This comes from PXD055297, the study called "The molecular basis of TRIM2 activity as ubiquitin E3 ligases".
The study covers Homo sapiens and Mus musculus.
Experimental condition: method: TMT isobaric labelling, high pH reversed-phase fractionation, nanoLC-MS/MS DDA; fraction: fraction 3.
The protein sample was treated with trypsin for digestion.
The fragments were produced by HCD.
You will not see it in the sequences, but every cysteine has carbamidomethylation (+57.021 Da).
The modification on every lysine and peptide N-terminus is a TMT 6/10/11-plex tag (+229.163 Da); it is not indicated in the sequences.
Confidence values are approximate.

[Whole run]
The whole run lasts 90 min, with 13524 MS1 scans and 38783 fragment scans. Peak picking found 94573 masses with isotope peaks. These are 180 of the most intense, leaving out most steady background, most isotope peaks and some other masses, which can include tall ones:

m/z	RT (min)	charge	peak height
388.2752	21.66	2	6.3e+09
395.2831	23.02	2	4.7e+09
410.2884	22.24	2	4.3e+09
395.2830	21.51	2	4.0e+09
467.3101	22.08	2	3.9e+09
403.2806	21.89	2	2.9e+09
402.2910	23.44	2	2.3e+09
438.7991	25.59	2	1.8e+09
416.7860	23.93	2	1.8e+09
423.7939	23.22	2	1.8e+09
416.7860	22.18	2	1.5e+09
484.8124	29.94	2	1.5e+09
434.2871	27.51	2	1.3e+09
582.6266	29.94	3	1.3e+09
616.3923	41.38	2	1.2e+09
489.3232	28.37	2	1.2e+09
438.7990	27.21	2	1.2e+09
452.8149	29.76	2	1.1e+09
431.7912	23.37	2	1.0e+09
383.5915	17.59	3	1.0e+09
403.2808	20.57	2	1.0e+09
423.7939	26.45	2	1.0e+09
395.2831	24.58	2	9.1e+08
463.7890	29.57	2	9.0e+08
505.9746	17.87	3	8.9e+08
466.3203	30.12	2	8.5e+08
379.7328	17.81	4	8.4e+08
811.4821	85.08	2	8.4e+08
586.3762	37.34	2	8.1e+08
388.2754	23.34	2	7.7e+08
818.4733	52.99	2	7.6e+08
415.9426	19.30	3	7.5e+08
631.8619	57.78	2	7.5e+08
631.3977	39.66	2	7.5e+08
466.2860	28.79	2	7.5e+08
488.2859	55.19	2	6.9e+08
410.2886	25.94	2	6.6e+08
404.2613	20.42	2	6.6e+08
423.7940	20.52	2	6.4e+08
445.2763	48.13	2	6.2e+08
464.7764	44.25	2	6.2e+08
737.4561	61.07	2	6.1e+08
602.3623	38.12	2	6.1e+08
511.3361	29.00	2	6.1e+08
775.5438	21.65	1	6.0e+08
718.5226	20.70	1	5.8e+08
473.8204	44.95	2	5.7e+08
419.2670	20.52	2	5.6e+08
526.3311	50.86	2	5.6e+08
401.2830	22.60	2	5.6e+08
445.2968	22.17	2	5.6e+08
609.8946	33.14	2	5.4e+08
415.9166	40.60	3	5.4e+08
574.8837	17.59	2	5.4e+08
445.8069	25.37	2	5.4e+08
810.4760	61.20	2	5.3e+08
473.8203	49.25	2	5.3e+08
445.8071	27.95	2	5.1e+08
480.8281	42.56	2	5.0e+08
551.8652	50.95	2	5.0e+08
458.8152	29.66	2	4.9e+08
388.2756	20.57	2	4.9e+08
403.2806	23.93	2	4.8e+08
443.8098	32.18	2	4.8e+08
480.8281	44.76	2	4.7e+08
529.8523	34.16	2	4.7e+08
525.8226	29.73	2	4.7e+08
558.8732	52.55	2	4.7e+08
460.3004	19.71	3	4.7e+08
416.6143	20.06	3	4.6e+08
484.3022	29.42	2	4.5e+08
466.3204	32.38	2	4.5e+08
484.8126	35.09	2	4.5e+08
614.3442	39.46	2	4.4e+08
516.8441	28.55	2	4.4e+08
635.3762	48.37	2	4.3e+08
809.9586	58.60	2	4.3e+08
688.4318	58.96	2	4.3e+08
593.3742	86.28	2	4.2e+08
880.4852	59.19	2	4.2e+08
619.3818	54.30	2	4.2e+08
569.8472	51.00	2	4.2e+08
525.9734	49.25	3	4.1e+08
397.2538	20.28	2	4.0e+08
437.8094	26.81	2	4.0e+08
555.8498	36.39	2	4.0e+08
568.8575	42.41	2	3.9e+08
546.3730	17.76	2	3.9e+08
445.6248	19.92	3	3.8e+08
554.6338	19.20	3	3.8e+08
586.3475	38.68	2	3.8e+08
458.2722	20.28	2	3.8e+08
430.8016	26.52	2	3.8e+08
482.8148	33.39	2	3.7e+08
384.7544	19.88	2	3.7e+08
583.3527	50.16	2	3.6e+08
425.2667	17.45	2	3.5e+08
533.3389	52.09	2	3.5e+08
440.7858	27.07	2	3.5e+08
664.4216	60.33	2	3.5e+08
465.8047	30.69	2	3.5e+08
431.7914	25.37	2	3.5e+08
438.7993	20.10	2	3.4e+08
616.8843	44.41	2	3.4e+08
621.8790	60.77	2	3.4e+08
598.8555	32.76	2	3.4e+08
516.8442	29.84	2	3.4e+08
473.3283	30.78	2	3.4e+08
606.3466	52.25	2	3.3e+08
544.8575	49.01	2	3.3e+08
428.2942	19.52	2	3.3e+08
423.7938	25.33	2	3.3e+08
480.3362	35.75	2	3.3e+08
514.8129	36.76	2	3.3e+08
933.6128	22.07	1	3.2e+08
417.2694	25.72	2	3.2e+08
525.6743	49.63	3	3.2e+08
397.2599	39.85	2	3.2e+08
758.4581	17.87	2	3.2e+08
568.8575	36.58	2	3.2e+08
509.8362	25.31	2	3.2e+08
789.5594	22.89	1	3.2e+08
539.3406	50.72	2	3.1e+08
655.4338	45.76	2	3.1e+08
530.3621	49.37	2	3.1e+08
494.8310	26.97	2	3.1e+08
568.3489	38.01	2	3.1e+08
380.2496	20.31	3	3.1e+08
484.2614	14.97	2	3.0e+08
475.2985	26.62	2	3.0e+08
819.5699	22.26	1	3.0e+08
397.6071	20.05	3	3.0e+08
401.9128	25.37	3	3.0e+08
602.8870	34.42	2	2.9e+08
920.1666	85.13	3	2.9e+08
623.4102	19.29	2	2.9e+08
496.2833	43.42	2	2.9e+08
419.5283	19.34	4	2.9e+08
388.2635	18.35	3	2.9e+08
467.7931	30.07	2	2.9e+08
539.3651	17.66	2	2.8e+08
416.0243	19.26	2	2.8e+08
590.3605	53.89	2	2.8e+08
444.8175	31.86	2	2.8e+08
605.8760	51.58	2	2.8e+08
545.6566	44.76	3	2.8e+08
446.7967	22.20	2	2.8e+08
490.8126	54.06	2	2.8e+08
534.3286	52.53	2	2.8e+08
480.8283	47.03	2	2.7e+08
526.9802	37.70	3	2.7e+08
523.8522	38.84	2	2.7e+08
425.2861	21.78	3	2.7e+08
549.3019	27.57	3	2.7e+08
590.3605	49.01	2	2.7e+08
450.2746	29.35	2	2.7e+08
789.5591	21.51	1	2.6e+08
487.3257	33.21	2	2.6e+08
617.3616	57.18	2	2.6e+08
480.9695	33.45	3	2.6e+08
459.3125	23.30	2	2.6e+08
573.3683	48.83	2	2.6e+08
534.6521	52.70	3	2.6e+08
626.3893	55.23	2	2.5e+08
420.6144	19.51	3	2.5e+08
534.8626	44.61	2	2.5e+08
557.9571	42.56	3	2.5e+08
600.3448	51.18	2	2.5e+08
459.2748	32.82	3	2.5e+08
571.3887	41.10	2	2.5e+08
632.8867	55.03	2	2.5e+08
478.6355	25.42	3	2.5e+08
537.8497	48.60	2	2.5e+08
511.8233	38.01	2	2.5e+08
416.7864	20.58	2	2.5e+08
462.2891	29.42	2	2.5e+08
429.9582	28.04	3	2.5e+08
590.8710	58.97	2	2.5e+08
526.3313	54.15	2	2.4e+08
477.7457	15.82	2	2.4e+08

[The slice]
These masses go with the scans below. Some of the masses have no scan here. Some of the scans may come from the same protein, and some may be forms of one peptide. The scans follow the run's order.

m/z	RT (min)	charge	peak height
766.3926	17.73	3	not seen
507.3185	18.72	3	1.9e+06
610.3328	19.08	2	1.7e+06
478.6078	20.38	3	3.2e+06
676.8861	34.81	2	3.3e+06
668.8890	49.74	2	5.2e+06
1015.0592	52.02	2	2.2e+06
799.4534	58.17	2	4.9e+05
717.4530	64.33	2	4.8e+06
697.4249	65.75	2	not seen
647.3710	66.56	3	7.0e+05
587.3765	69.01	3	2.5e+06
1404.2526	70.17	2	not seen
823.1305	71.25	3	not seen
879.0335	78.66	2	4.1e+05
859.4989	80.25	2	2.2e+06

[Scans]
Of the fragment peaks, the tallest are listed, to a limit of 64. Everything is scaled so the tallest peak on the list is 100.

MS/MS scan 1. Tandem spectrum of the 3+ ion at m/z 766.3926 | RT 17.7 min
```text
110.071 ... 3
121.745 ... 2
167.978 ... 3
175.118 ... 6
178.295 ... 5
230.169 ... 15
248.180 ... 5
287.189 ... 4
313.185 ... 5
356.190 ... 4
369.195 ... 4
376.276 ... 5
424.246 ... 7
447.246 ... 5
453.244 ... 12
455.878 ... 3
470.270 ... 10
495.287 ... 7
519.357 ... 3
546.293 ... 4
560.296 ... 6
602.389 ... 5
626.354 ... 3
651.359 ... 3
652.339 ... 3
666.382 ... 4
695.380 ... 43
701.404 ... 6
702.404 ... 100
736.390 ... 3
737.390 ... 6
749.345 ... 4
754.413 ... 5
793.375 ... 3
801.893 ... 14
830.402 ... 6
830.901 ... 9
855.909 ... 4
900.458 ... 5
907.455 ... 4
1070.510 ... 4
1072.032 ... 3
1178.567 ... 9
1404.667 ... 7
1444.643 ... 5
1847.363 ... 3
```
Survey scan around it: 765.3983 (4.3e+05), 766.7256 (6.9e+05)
Candidates:
- GHAGGQRPEPSSPDGPAPPTR	secure
Assigned peaks:
  110.071 immonium H
  175.118 y1
  230.169 cleaved tag
  287.189 b1
  356.190 y3-NH3
  369.195 b6^2+
  424.246 b2
  447.246 b7^2+
  453.244 y4-NH3
  470.270 y4
  495.287 b3
  560.296 b9^2+
  652.339 b11^2+
  695.380 y7
  737.390 b6
  793.375 y8-NH3
  801.893 b14^2+
  830.402 b15^2+
  830.901 b15^2+ iso1
  907.455 y9
  1178.567 y12
  1404.667 y14

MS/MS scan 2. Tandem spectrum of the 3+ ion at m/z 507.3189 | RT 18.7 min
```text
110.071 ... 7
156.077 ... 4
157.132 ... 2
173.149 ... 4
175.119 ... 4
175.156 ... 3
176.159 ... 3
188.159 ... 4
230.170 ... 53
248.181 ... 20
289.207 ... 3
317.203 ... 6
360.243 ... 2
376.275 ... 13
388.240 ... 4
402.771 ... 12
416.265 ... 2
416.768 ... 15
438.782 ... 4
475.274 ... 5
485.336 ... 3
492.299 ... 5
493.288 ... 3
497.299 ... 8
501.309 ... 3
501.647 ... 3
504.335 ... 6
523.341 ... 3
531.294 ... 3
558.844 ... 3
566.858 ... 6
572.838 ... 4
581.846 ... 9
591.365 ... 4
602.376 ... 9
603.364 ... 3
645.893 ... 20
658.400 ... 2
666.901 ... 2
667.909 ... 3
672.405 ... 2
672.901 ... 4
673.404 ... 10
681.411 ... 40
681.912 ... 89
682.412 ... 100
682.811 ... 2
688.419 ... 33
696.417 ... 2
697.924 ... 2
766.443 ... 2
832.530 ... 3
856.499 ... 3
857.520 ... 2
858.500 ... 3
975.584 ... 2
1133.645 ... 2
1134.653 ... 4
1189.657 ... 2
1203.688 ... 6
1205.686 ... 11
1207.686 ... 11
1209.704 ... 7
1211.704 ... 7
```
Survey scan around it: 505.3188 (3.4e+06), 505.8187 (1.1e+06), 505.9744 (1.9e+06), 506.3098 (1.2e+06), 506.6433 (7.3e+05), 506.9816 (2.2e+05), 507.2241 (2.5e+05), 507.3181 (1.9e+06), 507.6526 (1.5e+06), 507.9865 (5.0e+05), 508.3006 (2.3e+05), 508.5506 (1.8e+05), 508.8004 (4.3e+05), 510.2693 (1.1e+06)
Candidates:
- SASKPSQK	secure
Assigned peaks:
  230.170 cleaved tag
  289.207 a1
  317.203 b1
  360.243 a2
  376.275 y1
  388.240 b2
  416.768 b4^2+
  475.274 b3
  501.309 precursor-H2O^3+
  501.647 precursor-NH3^3+
  504.335 y2
  523.341 y5^2+
  566.858 y6^2+
  572.838 b7^2+
  591.365 y3
  602.376 y7^2+
  688.419 y4
  832.530 b4

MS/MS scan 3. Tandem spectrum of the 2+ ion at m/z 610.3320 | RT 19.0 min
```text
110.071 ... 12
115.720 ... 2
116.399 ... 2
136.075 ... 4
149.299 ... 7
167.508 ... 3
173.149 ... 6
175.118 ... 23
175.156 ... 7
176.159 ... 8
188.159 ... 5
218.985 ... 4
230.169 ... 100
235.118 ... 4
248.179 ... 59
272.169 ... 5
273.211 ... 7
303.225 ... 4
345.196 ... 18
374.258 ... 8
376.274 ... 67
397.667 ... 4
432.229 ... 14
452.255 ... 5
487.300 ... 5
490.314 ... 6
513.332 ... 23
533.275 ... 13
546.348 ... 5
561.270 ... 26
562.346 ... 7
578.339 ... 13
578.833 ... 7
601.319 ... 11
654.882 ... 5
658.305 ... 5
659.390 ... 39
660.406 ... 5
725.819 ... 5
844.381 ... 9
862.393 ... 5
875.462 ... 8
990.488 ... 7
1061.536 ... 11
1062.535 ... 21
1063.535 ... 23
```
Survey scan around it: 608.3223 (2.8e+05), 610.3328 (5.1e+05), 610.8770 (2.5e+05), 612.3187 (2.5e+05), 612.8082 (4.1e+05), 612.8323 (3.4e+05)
Candidates:
- DSEPGEK	probable
Assigned peaks:
  230.169 cleaved tag
  345.196 b1
  376.274 y1
  432.229 b2
  487.300 y2-H2O
  533.275 a3
  561.270 b3
  601.319 precursor-H2O^2+
  659.390 y4
  844.381 b6
  875.462 y6

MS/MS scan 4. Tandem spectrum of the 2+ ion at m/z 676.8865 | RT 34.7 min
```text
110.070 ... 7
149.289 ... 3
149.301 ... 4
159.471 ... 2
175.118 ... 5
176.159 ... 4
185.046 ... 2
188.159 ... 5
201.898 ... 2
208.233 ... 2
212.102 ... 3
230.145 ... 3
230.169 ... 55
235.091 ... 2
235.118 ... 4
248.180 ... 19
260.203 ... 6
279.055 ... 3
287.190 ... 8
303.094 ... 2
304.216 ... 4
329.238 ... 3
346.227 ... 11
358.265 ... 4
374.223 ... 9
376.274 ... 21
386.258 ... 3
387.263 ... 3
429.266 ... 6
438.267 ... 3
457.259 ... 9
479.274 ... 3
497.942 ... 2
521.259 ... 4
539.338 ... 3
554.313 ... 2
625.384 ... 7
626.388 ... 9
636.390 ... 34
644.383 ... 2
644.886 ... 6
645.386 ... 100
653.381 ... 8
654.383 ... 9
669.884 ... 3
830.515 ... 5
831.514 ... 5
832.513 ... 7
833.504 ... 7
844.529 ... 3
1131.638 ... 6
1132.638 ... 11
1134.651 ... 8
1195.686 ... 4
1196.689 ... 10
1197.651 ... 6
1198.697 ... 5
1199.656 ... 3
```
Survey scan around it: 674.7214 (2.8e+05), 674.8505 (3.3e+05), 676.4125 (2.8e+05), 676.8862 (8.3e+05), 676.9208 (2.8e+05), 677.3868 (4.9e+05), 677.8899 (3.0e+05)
Candidates:
- GSM[Oxidation]PVPYK	secure
Assigned peaks:
  230.169 cleaved tag
  287.190 b1
  346.227 a2
  358.265 y1-H2O
  374.223 b2
  376.274 y1
  457.259 b3-CH4SO
  521.259 b3
  539.338 y2
  554.313 b4-CH4SO
  636.390 y3
  644.886 precursor-CH4SO^2+
  653.381 b5-CH4SO
  832.513 y5

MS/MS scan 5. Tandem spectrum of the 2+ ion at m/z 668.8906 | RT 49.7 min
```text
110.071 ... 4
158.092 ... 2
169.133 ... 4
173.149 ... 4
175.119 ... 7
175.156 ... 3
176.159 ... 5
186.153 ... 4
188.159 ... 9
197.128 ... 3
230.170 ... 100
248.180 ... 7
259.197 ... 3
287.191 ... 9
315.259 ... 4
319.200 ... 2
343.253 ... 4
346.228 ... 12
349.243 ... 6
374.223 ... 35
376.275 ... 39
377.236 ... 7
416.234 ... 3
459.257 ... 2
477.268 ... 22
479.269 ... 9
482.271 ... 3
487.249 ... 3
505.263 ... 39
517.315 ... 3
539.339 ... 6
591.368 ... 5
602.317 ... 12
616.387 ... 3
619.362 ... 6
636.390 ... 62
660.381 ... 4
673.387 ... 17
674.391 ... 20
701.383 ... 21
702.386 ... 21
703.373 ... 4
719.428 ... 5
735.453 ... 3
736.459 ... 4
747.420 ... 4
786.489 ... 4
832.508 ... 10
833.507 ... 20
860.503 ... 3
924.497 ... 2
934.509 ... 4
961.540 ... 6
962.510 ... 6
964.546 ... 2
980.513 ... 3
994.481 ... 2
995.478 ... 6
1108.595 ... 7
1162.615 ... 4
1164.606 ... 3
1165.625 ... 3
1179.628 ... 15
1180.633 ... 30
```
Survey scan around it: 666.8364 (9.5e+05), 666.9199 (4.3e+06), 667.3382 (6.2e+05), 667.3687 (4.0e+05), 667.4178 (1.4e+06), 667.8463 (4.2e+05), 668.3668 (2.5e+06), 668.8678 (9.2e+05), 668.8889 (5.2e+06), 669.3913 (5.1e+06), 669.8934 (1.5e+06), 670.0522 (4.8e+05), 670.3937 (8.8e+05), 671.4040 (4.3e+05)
Relative to scan 4, this peptide measures about 15.99 Da lighter. The peaks in common include scan 4's b1, b2, y1, y2, y3 and y5. Shifted by that mass: scan 4's b3 to 505.263.
Candidates:
- GSMPVPYK	secure
Assigned peaks:
  169.133 internal PV-CO
  197.128 internal PV
  230.170 cleaved tag
  259.197 a1
  287.191 b1
  346.228 a2
  374.223 b2
  376.275 y1
  477.268 a3
  487.249 b3-H2O
  505.263 b3
  539.339 y2
  602.317 b4
  619.362 y3-NH3
  636.390 y3
  673.387 a5
  701.383 b5
  735.453 y4
  832.508 y5
Probable co-eluting peptide: FTIQNEK (2+), giving b3 591.368, b4 719.428, y4 747.420, y5 860.503, b6 962.510

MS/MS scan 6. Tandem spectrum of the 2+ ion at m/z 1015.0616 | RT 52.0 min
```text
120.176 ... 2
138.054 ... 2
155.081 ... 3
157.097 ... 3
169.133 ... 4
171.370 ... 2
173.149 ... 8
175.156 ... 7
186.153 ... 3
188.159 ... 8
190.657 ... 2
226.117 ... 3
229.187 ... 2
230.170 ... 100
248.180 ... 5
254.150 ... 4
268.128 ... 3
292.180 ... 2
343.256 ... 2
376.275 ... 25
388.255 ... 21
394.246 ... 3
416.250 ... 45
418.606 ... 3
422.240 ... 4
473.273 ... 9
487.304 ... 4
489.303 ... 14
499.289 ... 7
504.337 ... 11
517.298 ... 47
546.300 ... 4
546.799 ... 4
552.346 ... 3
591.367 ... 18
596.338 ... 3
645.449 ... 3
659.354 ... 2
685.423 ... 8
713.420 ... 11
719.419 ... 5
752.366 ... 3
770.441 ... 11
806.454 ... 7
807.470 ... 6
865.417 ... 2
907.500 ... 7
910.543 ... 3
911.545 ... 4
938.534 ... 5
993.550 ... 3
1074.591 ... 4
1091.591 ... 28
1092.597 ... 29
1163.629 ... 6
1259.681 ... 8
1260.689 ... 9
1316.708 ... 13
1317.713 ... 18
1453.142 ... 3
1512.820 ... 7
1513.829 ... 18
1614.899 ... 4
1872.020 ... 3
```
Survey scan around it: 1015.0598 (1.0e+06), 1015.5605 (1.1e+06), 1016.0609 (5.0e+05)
Candidates:
- WTPVGPAPSTSQSQK	secure
Assigned peaks:
  155.081 internal GP
  157.097 internal VG
  226.117 internal GPA
  230.170 cleaved tag
  254.150 internal PVG
  376.275 y1
  388.255 a1
  416.250 b1
  422.240 internal PVGPA
  487.304 y2-NH3
  489.303 a2
  499.289 b2-H2O
  504.337 y2
  517.298 b2
  546.300 y8^2+
  546.799 y8^2+ iso1
  591.367 y3
  596.338 b3-H2O
  685.423 a4
  713.420 b4
  719.419 y4
  770.441 b5
  806.454 y5
  907.500 y6
  938.534 b7
  1091.591 y8
  1092.597 y8 iso1
  1259.681 y10
  1260.689 y10 iso1
  1316.708 y11
  1317.713 y11 iso1
  1512.820 y13

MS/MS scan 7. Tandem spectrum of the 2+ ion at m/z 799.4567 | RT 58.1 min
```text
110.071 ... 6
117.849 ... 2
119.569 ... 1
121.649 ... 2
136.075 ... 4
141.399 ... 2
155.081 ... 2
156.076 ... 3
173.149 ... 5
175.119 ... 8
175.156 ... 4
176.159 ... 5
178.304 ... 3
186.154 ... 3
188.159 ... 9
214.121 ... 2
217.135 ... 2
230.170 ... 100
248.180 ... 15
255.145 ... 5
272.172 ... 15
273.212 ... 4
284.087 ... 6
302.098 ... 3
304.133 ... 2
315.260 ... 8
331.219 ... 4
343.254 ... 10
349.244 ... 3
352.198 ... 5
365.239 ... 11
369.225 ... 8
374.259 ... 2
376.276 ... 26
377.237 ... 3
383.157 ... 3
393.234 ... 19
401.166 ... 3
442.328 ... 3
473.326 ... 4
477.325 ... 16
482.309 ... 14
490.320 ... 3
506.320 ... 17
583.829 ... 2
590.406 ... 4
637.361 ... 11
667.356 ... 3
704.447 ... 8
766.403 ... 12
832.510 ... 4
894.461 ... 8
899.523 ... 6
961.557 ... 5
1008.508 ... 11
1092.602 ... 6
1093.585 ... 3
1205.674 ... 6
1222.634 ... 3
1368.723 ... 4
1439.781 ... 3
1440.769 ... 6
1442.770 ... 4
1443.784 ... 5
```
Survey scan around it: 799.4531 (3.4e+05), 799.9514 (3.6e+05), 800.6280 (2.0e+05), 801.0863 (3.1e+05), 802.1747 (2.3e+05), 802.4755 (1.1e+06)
Candidates:
- YLMEQNITK	secure
Assigned peaks:
  136.075 immonium Y
  230.170 cleaved tag
  365.239 a1
  376.276 y1
  393.234 b1
  477.325 y2
  506.320 b2
  590.406 y3
  637.361 b3
  704.447 y4
  766.403 b4
  832.510 y5
  894.461 b5
  961.557 y6
  1008.508 b6
  1092.602 y7
  1205.674 y8
  1222.634 b8

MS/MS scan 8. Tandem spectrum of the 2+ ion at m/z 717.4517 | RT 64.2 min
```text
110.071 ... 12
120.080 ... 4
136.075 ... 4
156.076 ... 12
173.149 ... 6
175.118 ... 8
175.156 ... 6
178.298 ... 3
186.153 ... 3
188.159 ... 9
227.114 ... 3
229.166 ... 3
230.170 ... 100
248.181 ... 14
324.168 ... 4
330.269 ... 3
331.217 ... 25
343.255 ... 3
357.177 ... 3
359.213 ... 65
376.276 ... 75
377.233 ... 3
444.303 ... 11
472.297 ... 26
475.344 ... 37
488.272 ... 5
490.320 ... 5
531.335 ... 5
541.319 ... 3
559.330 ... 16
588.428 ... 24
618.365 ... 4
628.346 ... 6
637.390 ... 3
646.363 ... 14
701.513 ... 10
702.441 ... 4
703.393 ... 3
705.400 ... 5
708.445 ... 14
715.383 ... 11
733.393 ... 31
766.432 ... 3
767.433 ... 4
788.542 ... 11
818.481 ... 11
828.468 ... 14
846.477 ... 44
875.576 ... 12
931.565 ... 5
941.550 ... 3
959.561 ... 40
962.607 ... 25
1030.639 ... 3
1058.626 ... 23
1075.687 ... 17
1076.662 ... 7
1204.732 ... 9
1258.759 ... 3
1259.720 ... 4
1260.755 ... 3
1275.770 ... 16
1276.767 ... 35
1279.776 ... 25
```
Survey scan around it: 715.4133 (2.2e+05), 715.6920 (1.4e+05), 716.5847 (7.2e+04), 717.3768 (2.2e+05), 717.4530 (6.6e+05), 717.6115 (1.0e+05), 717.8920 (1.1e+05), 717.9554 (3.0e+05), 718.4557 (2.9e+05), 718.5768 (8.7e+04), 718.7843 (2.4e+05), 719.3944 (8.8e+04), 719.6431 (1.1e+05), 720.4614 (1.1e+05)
Candidates:
- EISSSLLVK	secure
Assigned peaks:
  230.170 cleaved tag
  331.217 a1
  359.213 b1
  376.276 y1
  444.303 a2
  472.297 b2
  475.344 y2
  531.335 a3
  541.319 b3-H2O
  559.330 b3
  588.428 y3
  618.365 a4
  628.346 b4-H2O
  646.363 b4
  701.513 y4
  705.400 a5
  708.445 precursor-H2O^2+
  715.383 b5-H2O
  733.393 b5
  788.542 y5
  818.481 a6
  828.468 b6-H2O
  846.477 b6
  875.576 y6
  931.565 a7
  941.550 b7-H2O
  959.561 b7
  962.607 y7
  1030.639 a8
  1058.626 b8
  1075.687 y8

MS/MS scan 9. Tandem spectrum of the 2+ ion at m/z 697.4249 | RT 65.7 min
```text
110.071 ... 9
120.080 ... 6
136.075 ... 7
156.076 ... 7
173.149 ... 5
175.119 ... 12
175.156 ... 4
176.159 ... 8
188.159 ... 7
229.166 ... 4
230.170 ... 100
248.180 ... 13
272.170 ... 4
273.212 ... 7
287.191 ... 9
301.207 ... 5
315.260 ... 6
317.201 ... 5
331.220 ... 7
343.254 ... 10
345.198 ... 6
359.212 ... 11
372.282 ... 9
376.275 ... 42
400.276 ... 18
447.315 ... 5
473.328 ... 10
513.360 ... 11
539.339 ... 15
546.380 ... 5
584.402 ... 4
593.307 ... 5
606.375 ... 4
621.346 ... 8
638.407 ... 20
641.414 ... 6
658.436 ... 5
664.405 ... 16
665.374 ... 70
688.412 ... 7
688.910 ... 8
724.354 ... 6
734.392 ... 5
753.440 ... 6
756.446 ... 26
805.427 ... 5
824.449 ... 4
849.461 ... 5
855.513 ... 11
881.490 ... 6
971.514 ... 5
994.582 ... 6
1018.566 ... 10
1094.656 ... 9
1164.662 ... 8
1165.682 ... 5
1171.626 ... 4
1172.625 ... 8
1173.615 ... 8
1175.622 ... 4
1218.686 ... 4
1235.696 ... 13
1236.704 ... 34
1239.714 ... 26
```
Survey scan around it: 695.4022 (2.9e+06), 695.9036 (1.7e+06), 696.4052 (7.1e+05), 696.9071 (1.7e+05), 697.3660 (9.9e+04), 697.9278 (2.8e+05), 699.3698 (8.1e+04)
Candidates:
- GLLQDVYK	secure
Assigned peaks:
  136.075 immonium Y
  230.170 cleaved tag
  287.191 b1
  372.282 a2
  376.275 y1
  400.276 b2
  513.360 b3
  539.339 y2
  638.407 y3
  641.414 b4
  688.910 precursor-NH3^2+
  753.440 y4
  756.446 b5
  855.513 b6
  881.490 y5
  994.582 y6

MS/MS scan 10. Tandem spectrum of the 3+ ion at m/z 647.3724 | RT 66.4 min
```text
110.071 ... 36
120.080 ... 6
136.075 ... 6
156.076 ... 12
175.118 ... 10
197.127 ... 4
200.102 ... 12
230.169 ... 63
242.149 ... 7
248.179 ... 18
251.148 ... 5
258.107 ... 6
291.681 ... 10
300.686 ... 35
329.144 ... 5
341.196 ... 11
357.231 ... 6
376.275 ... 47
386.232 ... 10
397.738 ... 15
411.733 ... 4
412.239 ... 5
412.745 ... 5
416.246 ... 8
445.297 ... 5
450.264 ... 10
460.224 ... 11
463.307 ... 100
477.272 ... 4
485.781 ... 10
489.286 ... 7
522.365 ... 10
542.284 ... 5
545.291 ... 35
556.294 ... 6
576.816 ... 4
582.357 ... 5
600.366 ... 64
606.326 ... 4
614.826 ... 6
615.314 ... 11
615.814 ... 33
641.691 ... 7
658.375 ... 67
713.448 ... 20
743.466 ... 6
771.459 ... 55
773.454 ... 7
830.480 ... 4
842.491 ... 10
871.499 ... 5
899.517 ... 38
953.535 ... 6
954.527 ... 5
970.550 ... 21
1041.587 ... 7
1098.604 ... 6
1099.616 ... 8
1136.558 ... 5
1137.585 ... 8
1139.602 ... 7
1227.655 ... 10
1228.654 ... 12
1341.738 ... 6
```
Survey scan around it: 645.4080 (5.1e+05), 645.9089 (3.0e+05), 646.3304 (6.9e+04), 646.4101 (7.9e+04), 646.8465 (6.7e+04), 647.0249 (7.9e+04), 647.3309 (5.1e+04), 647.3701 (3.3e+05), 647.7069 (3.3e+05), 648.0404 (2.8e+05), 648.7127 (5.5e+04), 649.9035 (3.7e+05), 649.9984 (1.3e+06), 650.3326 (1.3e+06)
Candidates:
- WELIQAQELHSK	secure
Assigned peaks:
  110.071 immonium H
  200.102 internal QA
  230.169 cleaved tag
  242.149 internal IQ
  251.148 internal LH
  258.107 internal QE
  291.681 y3-H2O^2+
  300.686 y3^2+
  329.144 internal AQE
  357.231 y4^2+
  376.275 y1
  412.745 y5-H2O^2+
  416.246 b1
  445.297 y2-H2O
  463.307 y2
  485.781 y6^2+
  545.291 b2
  576.816 y8-NH3^2+
  582.357 y3-H2O
  600.366 y3
  641.691 precursor-NH3^3+
  658.375 b3
  713.448 y4
  743.466 a4
  771.459 b4
  842.491 y5
  899.517 b5
  953.535 b6-NH3
  970.550 b6
  1041.587 y7
  1098.604 b7
  1099.616 b7 iso1
  1227.655 b8
  1228.654 b8 iso1

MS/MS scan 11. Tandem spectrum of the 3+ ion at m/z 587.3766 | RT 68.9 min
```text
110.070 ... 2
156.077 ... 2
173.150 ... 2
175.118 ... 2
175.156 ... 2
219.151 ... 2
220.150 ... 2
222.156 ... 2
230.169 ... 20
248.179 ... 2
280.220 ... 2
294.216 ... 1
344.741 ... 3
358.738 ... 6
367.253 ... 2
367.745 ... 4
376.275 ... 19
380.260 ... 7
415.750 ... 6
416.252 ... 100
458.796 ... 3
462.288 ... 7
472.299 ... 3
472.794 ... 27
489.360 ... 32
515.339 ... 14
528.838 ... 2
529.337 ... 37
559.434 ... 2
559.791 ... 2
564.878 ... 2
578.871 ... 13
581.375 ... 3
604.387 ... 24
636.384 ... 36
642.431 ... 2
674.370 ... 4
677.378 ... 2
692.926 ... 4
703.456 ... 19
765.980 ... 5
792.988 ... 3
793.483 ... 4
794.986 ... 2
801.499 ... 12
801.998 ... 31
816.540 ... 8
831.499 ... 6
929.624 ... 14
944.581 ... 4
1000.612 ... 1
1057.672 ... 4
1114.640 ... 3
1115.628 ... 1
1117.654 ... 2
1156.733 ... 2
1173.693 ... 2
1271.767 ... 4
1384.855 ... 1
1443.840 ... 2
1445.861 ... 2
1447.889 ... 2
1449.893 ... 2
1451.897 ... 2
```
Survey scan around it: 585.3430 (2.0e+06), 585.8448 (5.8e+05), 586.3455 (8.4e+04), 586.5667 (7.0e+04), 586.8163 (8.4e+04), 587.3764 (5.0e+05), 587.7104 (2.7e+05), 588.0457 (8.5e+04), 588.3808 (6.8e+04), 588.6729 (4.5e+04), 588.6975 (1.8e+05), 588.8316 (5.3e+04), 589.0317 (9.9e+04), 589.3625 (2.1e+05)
Candidates:
- KEDLLVDLK	secure
Assigned peaks:
  230.169 cleaved tag
  294.216 b1^2+
  358.738 b2^2+
  376.275 y1
  416.252 b3^2+
  472.794 b4^2+
  489.360 y2
  529.337 b5^2+
  559.434 a1
  578.871 b6^2+
  581.375 precursor-H2O^3+
  604.387 y3
  636.384 b7^2+
  692.926 b8^2+
  703.456 y4
  816.540 y5
  831.499 b3
  929.624 y6
  944.581 b4
  1057.672 b5
  1156.733 b6
  1173.693 y8
  1271.767 b7
  1384.855 b8

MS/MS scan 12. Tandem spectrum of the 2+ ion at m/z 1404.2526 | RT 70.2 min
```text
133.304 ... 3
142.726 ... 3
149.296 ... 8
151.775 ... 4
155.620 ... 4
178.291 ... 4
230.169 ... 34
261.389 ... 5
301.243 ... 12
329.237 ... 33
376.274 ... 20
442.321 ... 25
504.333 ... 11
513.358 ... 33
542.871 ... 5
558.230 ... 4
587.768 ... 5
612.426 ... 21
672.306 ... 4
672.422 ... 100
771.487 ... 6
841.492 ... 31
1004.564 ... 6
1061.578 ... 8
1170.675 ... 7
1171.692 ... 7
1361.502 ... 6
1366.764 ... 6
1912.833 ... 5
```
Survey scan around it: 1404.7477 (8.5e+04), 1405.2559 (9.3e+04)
Candidates:
- VIAVNDYGFGTPSSPSQSVPAQK	secure
Assigned peaks:
  230.169 cleaved tag
  301.243 a1
  329.237 b1
  376.274 y1
  442.321 b2
  504.333 y2
  513.358 b3
  612.426 b4
  672.422 y4
  771.487 y5
  841.492 b6
  1004.564 b7
  1061.578 b8

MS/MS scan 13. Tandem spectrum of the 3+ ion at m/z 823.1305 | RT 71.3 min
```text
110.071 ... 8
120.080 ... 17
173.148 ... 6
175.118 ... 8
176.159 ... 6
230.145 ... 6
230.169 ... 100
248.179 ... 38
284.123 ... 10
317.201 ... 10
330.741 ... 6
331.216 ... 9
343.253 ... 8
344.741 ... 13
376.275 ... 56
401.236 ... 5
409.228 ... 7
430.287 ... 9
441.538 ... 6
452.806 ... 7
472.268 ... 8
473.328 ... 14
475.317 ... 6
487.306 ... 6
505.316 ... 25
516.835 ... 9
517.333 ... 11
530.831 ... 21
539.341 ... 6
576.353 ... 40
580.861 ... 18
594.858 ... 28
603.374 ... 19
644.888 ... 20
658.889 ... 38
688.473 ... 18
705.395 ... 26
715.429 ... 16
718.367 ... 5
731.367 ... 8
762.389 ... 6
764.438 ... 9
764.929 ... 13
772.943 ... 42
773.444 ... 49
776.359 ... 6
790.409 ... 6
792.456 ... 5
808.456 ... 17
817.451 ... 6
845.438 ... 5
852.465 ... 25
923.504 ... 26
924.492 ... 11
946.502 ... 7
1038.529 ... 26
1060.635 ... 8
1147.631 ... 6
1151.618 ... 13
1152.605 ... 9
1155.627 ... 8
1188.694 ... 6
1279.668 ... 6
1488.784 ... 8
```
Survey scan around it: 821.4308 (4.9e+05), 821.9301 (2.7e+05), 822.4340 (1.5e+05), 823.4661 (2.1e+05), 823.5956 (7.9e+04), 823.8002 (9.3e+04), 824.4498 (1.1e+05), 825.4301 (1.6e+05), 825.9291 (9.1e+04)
Candidates:
- TKPFQQQLDAFEAEK	secure
Assigned peaks:
  120.080 immonium F
  230.169 cleaved tag
  331.216 b1
  344.741 b2^2+
  376.275 y1
  487.306 y2-H2O
  505.316 y2
  530.831 b5^2+
  576.353 y3
  594.858 b6^2+
  658.889 b7^2+
  688.473 b2
  705.395 y4
  715.429 b8^2+
  764.438 b9-NH3^2+
  772.943 b9^2+
  773.444 b9^2+ iso1
  808.456 b10^2+
  817.451 precursor-NH3^3+
  852.465 y5
  923.504 y6
  1038.529 y7
  1151.618 y8
  1279.668 y9

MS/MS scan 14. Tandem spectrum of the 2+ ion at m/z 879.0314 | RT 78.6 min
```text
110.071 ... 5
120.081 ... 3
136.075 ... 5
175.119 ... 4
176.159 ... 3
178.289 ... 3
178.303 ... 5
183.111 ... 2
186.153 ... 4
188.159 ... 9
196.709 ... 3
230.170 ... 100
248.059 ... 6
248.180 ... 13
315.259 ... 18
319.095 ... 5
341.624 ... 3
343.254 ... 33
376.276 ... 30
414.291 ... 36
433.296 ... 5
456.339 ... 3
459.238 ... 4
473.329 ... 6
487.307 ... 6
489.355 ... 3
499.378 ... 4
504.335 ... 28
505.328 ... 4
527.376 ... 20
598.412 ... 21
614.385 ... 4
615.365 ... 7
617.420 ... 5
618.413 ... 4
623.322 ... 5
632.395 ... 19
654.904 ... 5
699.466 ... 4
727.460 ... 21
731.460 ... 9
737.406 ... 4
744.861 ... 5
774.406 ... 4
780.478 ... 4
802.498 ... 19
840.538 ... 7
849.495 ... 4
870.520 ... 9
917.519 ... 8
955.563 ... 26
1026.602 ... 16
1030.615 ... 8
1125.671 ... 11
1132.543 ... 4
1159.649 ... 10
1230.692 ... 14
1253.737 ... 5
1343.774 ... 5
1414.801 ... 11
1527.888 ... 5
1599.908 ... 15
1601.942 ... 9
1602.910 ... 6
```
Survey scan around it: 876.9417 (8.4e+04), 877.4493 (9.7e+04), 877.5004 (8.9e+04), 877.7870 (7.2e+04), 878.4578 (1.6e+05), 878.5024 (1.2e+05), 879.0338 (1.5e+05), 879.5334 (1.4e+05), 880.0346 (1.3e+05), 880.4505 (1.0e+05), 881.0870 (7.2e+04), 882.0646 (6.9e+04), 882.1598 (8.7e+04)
Candidates:
- LALAELDAVQQK	secure
Assigned peaks:
  230.170 cleaved tag
  315.259 a1
  343.254 b1
  376.276 y1
  414.291 b2
  487.307 y2-NH3
  499.378 a3
  504.335 y2
  527.376 b3
  598.412 b4
  614.385 y3-H2O
  615.365 y3-NH3
  632.395 y3
  727.460 b5
  731.460 y4
  802.498 y5
  840.538 b6
  870.520 precursor-NH3^2+
  917.519 y6
  955.563 b7
  1026.602 b8
  1030.615 y7
  1125.671 b9
  1159.649 y8
  1230.692 y9
  1253.737 b10
  1343.774 y10
  1414.801 y11

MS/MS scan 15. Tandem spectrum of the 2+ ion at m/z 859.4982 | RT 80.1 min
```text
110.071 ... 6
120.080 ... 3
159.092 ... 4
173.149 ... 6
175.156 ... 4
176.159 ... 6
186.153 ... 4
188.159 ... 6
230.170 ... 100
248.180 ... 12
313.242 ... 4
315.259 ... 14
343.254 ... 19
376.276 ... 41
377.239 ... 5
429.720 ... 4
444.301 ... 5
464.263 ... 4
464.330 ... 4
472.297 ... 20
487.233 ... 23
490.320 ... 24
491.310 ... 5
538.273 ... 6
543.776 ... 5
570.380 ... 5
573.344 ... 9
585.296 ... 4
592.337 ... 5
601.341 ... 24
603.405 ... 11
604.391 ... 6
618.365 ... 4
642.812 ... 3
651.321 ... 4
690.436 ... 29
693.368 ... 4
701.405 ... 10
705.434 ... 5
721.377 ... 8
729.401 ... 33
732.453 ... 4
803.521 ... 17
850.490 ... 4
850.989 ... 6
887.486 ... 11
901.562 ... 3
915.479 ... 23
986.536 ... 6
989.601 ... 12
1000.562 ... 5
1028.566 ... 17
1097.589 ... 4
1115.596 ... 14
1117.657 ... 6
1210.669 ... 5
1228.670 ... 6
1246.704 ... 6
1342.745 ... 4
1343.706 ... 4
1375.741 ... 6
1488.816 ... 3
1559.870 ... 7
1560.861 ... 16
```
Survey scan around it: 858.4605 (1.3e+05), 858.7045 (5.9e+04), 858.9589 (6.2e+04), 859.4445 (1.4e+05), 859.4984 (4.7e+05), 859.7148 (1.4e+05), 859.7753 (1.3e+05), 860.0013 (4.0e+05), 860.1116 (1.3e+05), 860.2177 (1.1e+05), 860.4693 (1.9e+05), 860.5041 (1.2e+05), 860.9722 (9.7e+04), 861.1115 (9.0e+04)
Candidates:
- LEEQWLSLNK	secure
Assigned peaks:
  159.092 immonium W
  230.170 cleaved tag
  315.259 a1
  343.254 b1
  376.276 y1
  444.301 a2
  472.297 b2
  490.320 y2
  573.344 a3
  601.341 b3
  603.405 y3
  690.436 y4
  701.405 a4
  729.401 b4
  803.521 y5
  850.490 precursor-H2O^2+
  850.989 precursor-NH3^2+
  887.486 a5
  915.479 b5
  989.601 y6
  1000.562 a6
  1028.566 b6
  1097.589 b7-H2O
  1115.596 b7
  1117.657 y7
  1210.669 b8-H2O
  1228.670 b8
  1246.704 y8
  1375.741 y9

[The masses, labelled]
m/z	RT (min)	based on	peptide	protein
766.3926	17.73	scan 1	GHAGGQRPEPSSPDGPAPPTR	Rem2
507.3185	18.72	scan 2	SASKPSQK	Aff4
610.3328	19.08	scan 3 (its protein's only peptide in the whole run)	DSEPGEK	Sfr1 (rests on one peptide)
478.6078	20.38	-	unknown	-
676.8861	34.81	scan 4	GSM[Oxidation]PVPYK	Rem2
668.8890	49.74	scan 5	GSMPVPYK	Rem2
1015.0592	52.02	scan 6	WTPVGPAPSTSQSQK	Aff4
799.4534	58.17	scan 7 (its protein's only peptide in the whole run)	YLMEQNITK	Setd5 (rests on one peptide)
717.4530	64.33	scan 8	EISSSLLVK	Syne2
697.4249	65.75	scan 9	GLLQDVYK	Syne2
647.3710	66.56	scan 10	WELIQAQELHSK	Syne2
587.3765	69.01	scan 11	KEDLLVDLK	Syne2
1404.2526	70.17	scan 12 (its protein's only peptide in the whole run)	VIAVNDYGFGTPSSPSQSVPAQK	Sdk2 (rests on one peptide)
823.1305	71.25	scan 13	TKPFQQQLDAFEAEK	Hmmr
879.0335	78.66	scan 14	LALAELDAVQQK	Hmmr
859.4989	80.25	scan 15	LEEQWLSLNK	Syne2

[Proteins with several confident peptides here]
- Scans 1, 4 and 5: 2 peptides of GTP-binding protein REM 2 (Rem2, Q8VEL9). These scans cover residues 68-75 and 285-305 of its 341 residues.
- Scans 2 and 6: 2 peptides of AF4/FMR2 family member 4 (Aff4, Q9ESC8). These scans cover residues 108-122 and 627-634 of its 1160 residues.
- Scans 8, 9, 10, 11 and 15: 5 peptides of Nesprin-2 (Syne2, Q6ZWQ0). These scans cover residues 4043-4051, 4691-4698, 4907-4916, 6520-6531 and 6710-6718 of its 6874 residues.
- Scans 13 and 14: 2 peptides of Hyaluronan mediated motility receptor (Hmmr, Q00547). These scans cover residues 380-391 and 674-688 of its 794 residues.